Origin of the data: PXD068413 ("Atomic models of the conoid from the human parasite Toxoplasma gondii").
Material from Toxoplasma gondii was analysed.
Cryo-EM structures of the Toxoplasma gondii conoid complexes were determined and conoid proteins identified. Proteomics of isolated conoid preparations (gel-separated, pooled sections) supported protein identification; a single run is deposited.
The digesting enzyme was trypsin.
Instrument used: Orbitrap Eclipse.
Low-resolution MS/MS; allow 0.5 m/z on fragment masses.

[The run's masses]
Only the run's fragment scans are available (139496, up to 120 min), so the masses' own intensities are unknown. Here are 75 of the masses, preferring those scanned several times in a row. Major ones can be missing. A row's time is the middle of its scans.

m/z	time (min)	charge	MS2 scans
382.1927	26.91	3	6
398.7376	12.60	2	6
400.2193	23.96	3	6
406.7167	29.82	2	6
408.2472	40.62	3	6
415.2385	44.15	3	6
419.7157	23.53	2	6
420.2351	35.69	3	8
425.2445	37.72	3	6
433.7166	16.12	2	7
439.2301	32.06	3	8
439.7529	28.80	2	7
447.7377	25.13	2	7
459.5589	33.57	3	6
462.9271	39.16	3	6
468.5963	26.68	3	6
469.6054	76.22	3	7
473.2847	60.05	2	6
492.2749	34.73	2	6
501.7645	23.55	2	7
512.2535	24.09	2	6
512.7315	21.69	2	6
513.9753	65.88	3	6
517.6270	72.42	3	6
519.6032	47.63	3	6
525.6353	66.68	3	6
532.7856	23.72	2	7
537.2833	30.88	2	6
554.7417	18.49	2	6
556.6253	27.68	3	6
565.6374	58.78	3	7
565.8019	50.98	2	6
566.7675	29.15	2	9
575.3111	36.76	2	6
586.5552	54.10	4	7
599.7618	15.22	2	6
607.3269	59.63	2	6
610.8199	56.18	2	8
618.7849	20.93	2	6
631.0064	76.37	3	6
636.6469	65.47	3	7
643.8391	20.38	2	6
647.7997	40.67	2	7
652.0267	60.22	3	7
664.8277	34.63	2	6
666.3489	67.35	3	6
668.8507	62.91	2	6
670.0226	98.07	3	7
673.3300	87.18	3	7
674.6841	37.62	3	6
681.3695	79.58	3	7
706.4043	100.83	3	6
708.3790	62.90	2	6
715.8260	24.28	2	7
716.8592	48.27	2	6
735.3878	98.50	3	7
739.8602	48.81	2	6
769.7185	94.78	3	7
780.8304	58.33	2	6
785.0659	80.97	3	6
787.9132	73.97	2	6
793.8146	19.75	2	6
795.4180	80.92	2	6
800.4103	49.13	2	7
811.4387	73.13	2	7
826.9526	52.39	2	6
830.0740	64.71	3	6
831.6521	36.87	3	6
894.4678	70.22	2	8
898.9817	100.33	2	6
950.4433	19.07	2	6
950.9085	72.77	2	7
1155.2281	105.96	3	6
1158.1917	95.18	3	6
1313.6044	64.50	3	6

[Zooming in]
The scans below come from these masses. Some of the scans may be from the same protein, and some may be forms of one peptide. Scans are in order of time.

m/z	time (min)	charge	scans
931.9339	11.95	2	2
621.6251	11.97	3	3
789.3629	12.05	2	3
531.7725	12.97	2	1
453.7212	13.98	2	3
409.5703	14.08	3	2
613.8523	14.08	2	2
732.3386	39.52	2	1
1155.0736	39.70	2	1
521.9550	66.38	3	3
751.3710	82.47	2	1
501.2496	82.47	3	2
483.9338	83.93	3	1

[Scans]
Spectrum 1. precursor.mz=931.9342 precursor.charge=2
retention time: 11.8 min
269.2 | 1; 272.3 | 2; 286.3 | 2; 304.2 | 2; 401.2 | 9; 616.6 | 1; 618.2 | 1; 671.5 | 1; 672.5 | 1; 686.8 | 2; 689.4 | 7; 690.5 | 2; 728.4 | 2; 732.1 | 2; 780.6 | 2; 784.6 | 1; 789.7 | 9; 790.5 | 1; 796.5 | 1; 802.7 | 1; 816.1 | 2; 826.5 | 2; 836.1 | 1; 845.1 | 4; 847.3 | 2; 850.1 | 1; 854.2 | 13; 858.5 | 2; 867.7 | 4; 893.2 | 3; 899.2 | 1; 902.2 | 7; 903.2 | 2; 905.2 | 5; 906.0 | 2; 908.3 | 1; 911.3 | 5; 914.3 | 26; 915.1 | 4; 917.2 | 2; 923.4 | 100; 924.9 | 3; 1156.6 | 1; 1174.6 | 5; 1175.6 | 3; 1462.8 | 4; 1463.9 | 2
Fragment annotation:
y2 272.3
y6 689.4
y15 1462.8
y15++ 732.1
y16++ 789.7
y17++ 867.7
b2 286.3
b3 401.2
b12 1174.6
b17++ 845.1
b2-NH3 269.2
b12-H2O 1156.6
prec-H2O++ 923.4
y6 13C 690.5
b12 13C 1175.6
y15 13C 1463.9
Likeliest peptide: ERDGEVSGSAADSSSRPR
ID confidence: 0.90
Next best: none in contention

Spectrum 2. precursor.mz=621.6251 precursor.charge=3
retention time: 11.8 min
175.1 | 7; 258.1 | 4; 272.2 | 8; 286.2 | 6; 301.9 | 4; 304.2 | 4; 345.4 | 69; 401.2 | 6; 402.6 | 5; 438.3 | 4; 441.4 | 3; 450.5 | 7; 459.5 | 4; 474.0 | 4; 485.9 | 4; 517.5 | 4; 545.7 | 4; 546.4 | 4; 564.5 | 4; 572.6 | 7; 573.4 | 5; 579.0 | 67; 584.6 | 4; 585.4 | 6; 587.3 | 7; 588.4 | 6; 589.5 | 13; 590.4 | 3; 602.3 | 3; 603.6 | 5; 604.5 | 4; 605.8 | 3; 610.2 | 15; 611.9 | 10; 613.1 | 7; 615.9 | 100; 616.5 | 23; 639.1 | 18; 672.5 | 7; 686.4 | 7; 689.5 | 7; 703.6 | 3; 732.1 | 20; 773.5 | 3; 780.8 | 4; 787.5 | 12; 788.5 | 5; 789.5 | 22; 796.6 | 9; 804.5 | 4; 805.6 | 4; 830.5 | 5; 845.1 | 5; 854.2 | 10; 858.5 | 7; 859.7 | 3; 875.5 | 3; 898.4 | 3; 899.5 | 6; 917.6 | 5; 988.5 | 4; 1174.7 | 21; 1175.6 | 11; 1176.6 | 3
The same neutral mass as scan 1, in a different charge state and at about the same time. The peaks in common include scan 1's b2, b3, b12, b17++, y2, y6, y15++ and y16++.
Fragment annotation:
y2 272.2
y6 689.5
y7 804.5
y8 875.5
y8++ 438.3
y9++ 474.0
y10++ 517.5
y12++ 589.5
y13++ 639.1
y14++ 703.6
y15++ 732.1
y16++ 789.5
b2 286.2
b3 401.2
b5 587.3
b6 686.4
b7 773.5
b8 830.5
b9 917.6
b10 988.5
b12 1174.7
b16++ 796.6
b17++ 845.1
y5-NH3 585.4
b4-NH3 441.4
b9-H2O 899.5
y10+++ or y6++ 345.4
y17+++ or b12-H2O++ 579.0
y7-NH3 or b16-H2O++ 787.5
prec-H2O+++ 615.9
b12 13C 1175.6
Likeliest peptide: ERDGEVSGSAADSSSRPR
ID confidence: 0.99
Next best: none in contention

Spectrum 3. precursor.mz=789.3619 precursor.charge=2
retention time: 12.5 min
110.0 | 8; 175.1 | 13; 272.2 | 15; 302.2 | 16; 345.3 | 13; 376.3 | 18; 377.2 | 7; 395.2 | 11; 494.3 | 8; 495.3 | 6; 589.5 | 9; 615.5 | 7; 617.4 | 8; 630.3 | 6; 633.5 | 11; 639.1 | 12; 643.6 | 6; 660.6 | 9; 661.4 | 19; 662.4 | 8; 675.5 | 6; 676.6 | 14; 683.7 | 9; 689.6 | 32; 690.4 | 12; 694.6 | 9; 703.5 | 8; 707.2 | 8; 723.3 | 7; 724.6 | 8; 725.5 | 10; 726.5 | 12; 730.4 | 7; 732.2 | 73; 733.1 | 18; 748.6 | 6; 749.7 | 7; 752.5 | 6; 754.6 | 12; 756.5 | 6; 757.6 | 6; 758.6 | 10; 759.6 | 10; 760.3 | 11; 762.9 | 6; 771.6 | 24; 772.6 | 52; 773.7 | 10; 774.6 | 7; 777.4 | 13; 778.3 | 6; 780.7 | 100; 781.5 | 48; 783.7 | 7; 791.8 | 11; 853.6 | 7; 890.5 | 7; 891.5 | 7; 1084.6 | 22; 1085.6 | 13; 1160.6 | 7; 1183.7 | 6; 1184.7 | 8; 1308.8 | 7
Against scan 2, this peptide measures about 285.14 Da lighter. Recurring here: scan 2's y2, y6, y12++, y13++ and y15++. Moved by the same mass: scan 2's b5 to 302.2 (b3 here).
Fragment annotation:
y1 175.1
y2 272.2
y6 689.6
y12++ 589.5
y13++ 639.1
y15++ 732.2
b3 302.2
y12-NH3 1160.6
y14-H2O++ 694.6
b9-H2O 756.5
a8 675.5
prec-H2O++ 780.7
y6 13C 690.4
Likeliest peptide: DGEVSGSAADSSSRPR
ID confidence: 0.99
Next best: none in contention

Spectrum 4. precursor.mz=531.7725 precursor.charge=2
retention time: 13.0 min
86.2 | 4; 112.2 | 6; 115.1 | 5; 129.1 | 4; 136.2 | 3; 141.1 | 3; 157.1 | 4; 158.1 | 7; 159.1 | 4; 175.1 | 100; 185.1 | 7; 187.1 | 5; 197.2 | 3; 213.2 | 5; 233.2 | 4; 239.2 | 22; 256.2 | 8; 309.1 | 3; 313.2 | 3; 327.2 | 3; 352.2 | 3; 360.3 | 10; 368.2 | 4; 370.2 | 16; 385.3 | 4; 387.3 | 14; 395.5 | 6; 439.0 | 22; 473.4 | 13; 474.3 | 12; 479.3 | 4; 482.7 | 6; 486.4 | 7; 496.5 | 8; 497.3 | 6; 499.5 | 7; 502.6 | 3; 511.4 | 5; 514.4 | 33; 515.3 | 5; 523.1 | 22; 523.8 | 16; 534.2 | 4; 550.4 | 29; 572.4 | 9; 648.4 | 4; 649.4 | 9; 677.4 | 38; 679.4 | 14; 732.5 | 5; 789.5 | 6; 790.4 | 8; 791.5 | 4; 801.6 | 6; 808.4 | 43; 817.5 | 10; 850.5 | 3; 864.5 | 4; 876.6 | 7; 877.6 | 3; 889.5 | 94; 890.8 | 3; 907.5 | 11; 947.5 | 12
Fragment annotation:
y1 175.1
y3 360.3
y4 473.4
y5 572.4
y6 732.5
y7 789.5
y8 876.6
y8++ 439.0
y9++ 496.5
b2 187.1
y1-H2O 157.1
y1-NH3 158.1
b3-H2O 256.2
b4-H2O 313.2
prec-H2O++ 523.1
L/I immonium 86.2
y8 13C 877.6
Likeliest peptide: ADSGC[+57.0215]VIGKR
ID confidence: 0.99
Next best: none in contention

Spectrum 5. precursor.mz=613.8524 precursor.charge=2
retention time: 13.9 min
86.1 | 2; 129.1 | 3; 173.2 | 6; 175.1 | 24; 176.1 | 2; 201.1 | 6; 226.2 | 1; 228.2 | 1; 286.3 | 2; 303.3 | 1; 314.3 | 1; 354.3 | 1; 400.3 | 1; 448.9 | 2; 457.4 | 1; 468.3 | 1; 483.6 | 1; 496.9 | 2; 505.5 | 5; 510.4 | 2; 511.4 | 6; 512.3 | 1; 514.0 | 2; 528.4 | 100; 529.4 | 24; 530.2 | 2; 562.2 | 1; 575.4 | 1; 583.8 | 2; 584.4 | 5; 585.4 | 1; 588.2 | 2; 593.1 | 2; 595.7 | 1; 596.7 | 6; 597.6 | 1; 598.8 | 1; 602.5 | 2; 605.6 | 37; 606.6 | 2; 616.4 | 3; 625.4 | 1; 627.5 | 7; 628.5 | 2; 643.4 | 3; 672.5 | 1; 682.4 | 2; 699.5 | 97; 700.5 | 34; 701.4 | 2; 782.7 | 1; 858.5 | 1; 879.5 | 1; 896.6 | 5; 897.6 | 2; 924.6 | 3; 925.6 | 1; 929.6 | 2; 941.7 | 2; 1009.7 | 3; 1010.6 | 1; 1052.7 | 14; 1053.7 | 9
Fragment annotation:
y1 175.1
y4 528.4
y5 643.4
b2 201.1
b5 584.4
b6 699.5
b8 924.6
b9 1052.7
y4-NH3 511.4
y8-NH3 1009.7
b6-NH3 682.4
a2 173.2
L/I immonium 86.1
y4-NH3 13C 512.3
y4 13C 529.4
b5 13C 585.4
b6 13C 700.5
b8 13C 925.6
y8-NH3 13C 1010.6
b9 13C 1053.7
Likeliest peptide: SLLNRDPQKR
ID confidence: 0.99
Next best: none in contention

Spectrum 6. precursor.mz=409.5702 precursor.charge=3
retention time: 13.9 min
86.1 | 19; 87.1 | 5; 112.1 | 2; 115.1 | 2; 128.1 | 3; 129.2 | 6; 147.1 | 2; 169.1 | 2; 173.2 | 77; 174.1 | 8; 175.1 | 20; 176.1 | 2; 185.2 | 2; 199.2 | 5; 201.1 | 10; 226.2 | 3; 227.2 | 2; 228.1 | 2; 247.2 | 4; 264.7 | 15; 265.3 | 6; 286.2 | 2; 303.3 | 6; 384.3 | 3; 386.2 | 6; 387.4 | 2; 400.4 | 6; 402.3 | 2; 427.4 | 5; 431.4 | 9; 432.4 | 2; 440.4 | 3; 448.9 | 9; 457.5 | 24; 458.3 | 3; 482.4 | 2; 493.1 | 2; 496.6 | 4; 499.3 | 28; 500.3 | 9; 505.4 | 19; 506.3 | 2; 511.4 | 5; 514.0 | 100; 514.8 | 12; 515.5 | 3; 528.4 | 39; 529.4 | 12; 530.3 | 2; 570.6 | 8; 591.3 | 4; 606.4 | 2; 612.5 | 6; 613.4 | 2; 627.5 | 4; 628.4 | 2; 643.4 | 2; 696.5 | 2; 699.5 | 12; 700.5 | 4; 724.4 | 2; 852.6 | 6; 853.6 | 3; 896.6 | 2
The same neutral mass as scan 5, at another charge and at about the same time. Shared peaks include that scan's b2, b6, y1, y4 and y5.
Fragment annotation:
y1 175.1
y2 303.3
y3 431.4
y4 528.4
y4++ 264.7
y5 643.4
y7++ 457.5
y8++ 514.0
y9++ 570.6
b2 201.1
b6 699.5
y4-NH3 511.4
a2 173.2
L/I immonium 86.1
y3 13C 432.4
y4 13C 529.4
b6 13C 700.5
Likeliest peptide: SLLNRDPQKR
ID confidence: 0.99
Next best: none in contention

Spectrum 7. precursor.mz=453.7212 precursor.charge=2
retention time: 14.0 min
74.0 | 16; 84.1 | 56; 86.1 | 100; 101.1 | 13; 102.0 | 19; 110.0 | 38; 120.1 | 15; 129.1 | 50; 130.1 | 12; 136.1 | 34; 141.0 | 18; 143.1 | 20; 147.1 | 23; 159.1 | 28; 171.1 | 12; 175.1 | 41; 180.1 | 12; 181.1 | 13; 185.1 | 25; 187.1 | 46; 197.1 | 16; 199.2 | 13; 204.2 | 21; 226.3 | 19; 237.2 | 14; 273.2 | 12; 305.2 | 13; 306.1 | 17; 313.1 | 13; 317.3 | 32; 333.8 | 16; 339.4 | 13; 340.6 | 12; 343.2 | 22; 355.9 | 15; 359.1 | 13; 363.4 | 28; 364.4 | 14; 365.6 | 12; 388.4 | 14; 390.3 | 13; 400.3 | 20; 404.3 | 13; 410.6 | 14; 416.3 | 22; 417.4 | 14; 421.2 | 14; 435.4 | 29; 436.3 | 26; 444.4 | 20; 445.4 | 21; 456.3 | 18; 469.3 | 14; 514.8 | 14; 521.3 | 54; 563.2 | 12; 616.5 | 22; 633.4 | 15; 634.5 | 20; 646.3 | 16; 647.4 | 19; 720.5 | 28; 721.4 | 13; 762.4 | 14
Relative to scan 4, the neutral mass is about 156.10 Da lighter. Shared peaks include that scan's b2. Shifted by that mass: that scan's y3 to 204.2 (y2 here), y4 to 317.3 (y3 here), y5 to 416.3 (y4 here), y7 to 633.4 (y6 here), y8 to 720.5 (y7 here).
Fragment annotation:
y1 147.1
y2 204.2
y3 317.3
y4 416.3
y6 633.4
y7 720.5
b2 187.1
y1-H2O 129.1
b4-H2O 313.1
a2 159.1
L/I immonium 86.1
y7 13C 721.4
Likeliest peptide: ADSGC[+57.0215]VIGK
ID confidence: 0.99
Next best: none in contention

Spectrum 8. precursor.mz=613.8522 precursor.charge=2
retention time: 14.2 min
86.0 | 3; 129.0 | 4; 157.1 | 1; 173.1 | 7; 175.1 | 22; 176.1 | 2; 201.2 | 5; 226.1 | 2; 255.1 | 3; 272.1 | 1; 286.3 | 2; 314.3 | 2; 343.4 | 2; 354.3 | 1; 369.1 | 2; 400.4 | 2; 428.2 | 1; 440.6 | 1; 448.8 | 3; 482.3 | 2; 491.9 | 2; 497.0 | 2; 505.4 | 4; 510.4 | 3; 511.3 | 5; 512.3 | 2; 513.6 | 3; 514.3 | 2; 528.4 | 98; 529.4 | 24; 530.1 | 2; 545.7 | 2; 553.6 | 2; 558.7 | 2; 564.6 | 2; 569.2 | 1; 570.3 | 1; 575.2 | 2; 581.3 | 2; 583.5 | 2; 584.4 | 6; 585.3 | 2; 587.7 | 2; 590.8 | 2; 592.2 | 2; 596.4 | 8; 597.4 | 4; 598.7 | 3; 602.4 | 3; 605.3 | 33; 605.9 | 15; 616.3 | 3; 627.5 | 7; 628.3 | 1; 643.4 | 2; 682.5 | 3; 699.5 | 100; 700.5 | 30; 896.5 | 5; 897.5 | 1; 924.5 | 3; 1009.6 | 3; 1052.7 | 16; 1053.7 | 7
The same precursor as scan 5 and at about the same time. Recurring here: that scan's b2, b5, b6, b8, b9, y1, y4 and y5.
Fragment annotation:
y1 175.1
y4 528.4
y5 643.4
b2 201.2
b3 314.3
b5 584.4
b6 699.5
b8 924.5
b9 1052.7
y4-H2O 510.4
y4-NH3 511.3
y8-NH3 1009.6
b6-NH3 682.5
a2 173.1
prec-H2O++ 605.3
L/I immonium 86.0
y4 13C 529.4
b5 13C 585.3
b6 13C 700.5
b9 13C 1053.7
Likeliest peptide: SLLNRDPQKR
ID confidence: 0.99
Next best: none in contention

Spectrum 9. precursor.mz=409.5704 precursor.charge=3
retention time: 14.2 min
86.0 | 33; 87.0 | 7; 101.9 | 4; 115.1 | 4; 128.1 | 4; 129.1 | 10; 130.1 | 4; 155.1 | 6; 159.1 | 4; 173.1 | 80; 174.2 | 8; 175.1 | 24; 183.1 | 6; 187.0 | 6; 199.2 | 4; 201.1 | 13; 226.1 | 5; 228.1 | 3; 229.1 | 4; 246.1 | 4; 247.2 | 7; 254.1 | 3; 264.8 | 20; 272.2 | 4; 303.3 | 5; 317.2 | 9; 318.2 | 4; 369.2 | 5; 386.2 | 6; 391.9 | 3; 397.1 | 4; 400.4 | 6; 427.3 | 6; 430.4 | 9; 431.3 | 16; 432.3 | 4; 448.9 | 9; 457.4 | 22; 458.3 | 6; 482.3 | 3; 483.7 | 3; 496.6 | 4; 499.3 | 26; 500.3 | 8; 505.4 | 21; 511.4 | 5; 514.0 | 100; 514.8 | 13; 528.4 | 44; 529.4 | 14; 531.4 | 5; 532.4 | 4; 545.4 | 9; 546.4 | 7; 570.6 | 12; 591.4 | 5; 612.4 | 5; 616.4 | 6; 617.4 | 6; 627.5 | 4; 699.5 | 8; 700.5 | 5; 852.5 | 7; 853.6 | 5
The same neutral mass as scan 8, at another charge and at about the same time. The peaks in common include that scan's b2, b6, y1 and y4.
Fragment annotation:
y1 175.1
y2 303.3
y3 431.3
y4 528.4
y4++ 264.8
y7++ 457.4
y8++ 514.0
y9++ 570.6
b2 201.1
b6 699.5
a2 173.1
L/I immonium 86.0
y3 13C 432.3
y4 13C 529.4
b6 13C 700.5
Likeliest peptide: SLLNRDPQKR
ID confidence: 0.99
Next best: none in contention

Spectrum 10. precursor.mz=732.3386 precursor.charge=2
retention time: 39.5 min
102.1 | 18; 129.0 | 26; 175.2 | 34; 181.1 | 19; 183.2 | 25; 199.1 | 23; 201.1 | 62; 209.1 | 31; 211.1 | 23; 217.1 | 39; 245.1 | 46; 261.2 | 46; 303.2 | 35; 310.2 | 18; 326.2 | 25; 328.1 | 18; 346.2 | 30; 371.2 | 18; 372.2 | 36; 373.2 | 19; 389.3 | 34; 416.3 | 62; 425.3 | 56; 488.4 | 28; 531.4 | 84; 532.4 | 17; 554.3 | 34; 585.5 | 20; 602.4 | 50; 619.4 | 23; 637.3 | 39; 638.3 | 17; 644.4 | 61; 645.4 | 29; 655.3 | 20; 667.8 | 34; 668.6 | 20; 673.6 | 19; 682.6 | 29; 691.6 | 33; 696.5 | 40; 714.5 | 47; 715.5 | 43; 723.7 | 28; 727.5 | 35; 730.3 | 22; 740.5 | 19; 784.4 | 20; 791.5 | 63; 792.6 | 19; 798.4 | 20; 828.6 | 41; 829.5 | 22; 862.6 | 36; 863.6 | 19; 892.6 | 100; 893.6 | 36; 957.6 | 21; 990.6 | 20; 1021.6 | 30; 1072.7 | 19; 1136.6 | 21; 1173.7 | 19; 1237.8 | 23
Fragment annotation:
y1 175.2
y2 303.2
y3 416.3
y4 531.4
y5 644.4
y6 791.5
y7 892.6
y8 1021.6
y9 1136.6
y10 1237.8
y10++ 619.4
y11++ 667.8
b3 328.1
b2-H2O 209.1
b3-H2O 310.2
b4-H2O 425.3
b5-H2O 554.3
b6-H2O 655.3
a1 102.1
a2 199.1
y4 13C 532.4
y5 13C 645.4
y6 13C 792.6
y7 13C 893.6
Likeliest peptide: EPTDETM[+15.9949]LDLQR
ID confidence: 0.99
Next best: none in contention

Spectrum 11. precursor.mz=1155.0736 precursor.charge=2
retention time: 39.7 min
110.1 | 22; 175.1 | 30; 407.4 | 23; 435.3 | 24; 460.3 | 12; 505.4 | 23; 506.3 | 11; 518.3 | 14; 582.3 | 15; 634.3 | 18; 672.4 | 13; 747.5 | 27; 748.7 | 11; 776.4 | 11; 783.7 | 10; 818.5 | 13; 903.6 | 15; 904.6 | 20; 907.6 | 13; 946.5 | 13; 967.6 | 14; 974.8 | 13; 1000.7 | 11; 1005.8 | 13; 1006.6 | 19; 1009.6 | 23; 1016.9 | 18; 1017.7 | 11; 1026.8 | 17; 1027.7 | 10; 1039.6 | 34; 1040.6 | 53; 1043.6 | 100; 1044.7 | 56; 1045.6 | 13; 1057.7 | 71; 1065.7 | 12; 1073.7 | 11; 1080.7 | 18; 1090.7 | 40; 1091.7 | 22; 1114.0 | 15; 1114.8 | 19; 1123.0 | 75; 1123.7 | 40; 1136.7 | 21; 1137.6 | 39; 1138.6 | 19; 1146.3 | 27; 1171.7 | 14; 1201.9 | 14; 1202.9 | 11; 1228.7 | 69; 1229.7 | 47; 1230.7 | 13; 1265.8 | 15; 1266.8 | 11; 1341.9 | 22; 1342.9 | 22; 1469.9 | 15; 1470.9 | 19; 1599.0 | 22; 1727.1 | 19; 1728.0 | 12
Fragment annotation:
y1 175.1
y4 505.4
y5 634.3
y6 747.5
y7 818.5
y8 946.5
y9 1043.6
y10 1171.7
y11 1228.7
y12 1341.9
y13 1469.9
y14 1599.0
y15 1727.1
b4 435.3
b5 582.3
b8 967.6
b9 1080.7
b10 1137.6
b11 1265.8
a4 407.4
H immonium 110.1
y6 13C 748.7
y9 13C 1044.7
b10 13C 1138.6
y11 13C 1229.7
b11 13C 1266.8
y12 13C 1342.9
y15 13C 1728.0
Likeliest peptide: ILAHM[+15.9949]QEQIGQPQALENSER as its M+1 isotope
ID confidence: 0.99
Next best: none in contention

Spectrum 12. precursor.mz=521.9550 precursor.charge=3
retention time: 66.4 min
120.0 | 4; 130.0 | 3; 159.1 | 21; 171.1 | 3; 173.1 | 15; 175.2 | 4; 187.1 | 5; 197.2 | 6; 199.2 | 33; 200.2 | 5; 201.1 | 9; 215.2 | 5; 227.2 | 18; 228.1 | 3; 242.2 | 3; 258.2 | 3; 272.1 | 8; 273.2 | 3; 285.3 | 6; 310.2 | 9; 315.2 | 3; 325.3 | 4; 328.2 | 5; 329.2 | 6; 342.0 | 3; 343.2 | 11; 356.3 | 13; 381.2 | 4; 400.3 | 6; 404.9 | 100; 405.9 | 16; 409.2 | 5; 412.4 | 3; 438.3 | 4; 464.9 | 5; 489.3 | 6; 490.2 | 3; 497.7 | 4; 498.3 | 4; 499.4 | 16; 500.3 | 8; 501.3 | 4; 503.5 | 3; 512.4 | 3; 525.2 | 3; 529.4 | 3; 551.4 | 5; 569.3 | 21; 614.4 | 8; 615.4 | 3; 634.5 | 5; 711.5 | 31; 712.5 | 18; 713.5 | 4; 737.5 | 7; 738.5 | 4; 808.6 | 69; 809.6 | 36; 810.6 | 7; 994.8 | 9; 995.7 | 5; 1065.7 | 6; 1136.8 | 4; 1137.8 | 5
Fragment annotation:
y1 175.2
y3++ 201.1
y7++ 404.9
b2 227.2
b3 328.2
b3-H2O 310.2
b4-H2O 409.2
b6-H2O 551.4
b7-H2O 737.5
a2 199.2
y10++ or b6 569.3
W immonium 159.1
b7-H2O 13C 738.5
Likeliest peptide: ILTVAAWPPDVPER
ID confidence: 0.99
Next best: none in contention

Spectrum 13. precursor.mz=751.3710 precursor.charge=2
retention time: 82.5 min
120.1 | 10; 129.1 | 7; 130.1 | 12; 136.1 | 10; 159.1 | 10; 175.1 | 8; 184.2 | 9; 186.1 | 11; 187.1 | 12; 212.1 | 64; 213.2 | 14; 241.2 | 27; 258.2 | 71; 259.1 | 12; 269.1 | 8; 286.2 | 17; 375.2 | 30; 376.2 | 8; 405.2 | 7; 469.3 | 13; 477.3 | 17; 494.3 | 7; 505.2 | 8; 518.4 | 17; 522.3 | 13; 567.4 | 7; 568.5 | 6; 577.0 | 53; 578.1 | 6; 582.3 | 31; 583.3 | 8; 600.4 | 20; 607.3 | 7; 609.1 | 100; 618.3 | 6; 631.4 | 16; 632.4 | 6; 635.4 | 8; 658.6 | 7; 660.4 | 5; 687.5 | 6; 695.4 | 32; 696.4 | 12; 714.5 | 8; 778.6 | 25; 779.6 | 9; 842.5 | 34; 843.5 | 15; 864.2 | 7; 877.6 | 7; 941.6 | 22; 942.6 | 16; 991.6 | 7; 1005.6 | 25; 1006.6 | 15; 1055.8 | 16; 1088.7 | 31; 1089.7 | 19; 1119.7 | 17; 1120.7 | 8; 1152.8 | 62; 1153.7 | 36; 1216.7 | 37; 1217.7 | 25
Fragment annotation:
y1 175.1
y3 469.3
y4 582.3
y5 695.4
y6 842.5
y7 1005.6
y8 1119.7
y9 1216.7
y9++ 609.1
y10++ 658.6
b2 286.2
b5 660.4
a2 258.2
F immonium 120.1
Y immonium 136.1
y4 13C 583.3
y5 13C 696.4
y6 13C 843.5
y7 13C 1006.6
y8 13C 1120.7
y9 13C 1217.7
Likeliest peptide: WVPNYFLLM[+15.9949]M[+15.9949]R
ID confidence: 0.99
Next best: none in contention

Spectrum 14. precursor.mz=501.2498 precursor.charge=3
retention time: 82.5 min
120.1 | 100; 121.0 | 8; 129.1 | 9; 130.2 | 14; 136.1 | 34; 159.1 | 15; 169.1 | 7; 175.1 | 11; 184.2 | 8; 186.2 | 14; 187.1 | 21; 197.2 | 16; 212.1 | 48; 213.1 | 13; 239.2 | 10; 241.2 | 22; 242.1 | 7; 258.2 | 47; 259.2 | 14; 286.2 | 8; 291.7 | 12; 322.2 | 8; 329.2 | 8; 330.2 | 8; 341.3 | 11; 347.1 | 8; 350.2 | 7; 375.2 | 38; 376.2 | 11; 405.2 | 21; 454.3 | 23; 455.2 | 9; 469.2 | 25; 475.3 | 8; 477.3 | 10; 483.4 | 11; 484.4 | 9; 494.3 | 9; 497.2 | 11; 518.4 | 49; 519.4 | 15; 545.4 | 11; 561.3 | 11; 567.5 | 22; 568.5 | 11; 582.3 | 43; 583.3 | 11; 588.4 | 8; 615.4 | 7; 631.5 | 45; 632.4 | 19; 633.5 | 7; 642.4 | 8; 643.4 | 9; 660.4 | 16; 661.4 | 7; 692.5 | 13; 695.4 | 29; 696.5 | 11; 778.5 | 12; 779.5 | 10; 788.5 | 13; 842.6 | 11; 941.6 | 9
The same neutral mass as scan 13, in a different charge state and at about the same time. Recurring here: scan 13's b2, b5, y1, y3, y4, y5 and y6.
Fragment annotation:
y1 175.1
y2 322.2
y3 469.2
y4 582.3
y4++ 291.7
y5 695.4
y6 842.6
b2 286.2
b4 497.2
b5 660.4
b5-H2O 642.4
a2 258.2
F immonium 120.1
Y immonium 136.1
W immonium 159.1
y4 13C 583.3
b5 13C 661.4
y5 13C 696.5
Likeliest peptide: WVPNYFLLM[+15.9949]M[+15.9949]R
ID confidence: 0.99
Next best: none in contention

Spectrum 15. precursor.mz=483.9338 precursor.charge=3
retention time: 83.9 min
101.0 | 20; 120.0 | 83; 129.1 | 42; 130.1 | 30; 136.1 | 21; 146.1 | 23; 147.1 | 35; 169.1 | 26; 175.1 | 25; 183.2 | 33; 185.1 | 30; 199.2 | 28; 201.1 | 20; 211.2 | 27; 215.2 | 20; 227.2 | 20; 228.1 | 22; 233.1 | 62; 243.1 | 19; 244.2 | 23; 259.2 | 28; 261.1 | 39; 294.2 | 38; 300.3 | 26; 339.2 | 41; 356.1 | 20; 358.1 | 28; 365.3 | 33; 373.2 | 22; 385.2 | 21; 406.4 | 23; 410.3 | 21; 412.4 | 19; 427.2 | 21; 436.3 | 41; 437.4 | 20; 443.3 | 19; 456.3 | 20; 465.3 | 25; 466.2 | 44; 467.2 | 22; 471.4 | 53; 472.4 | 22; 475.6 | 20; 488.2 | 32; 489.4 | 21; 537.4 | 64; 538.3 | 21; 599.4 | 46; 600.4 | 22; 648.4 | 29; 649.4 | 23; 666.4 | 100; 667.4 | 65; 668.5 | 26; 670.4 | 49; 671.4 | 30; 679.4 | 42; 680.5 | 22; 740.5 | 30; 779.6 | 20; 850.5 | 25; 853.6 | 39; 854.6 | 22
Fragment annotation:
y1 147.1
y2 294.2
y3 365.3
y3++ 183.2
y4 436.3
y5 537.4
y6 666.4
y7 779.6
y8 850.5
b2 261.1
b3 358.1
b4 471.4
b5 599.4
b6 670.4
y1-H2O 129.1
y6-H2O 648.4
b2-H2O 243.1
a2 233.1
a4 443.3
F immonium 120.0
b4 13C 472.4
y5 13C 538.3
b5 13C 600.4
Likeliest peptide: M[+15.9949]LPLQALETAAFK as its M+1 isotope
ID confidence: 0.99
Next best: none in contention

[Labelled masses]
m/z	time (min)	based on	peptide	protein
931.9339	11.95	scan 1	ERDGEVSGSAADSSSRPR	ROP18
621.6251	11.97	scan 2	ERDGEVSGSAADSSSRPR	ROP18
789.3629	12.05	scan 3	DGEVSGSAADSSSRPR	ROP18
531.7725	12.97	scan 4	ADSGC[+57.0215]VIGKR	ROP18
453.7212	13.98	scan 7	ADSGC[+57.0215]VIGK	ROP18
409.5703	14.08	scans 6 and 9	SLLNRDPQKR	ROP18
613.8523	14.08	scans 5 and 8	SLLNRDPQKR	ROP18
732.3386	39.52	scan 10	EPTDETM[+15.9949]LDLQR	ROP18
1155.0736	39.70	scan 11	ILAHM[+15.9949]QEQIGQPQALENSER as its M+1 isotope	ROP18
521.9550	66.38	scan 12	ILTVAAWPPDVPER	a variant or close relative of ROP18
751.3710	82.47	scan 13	WVPNYFLLM[+15.9949]M[+15.9949]R	ROP18
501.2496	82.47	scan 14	WVPNYFLLM[+15.9949]M[+15.9949]R	ROP18
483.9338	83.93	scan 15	M[+15.9949]LPLQALETAAFK as its M+1 isotope	ROP18

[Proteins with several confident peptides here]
- Scans 1, 2, 3, 4, 5, 6, 7, 8, 9, 10, 11, 12, 13, 14 and 15: 10 peptides of Serine/threonine-protein kinase ROP18 (ROP18, Q2PAY2) or of its close relatives.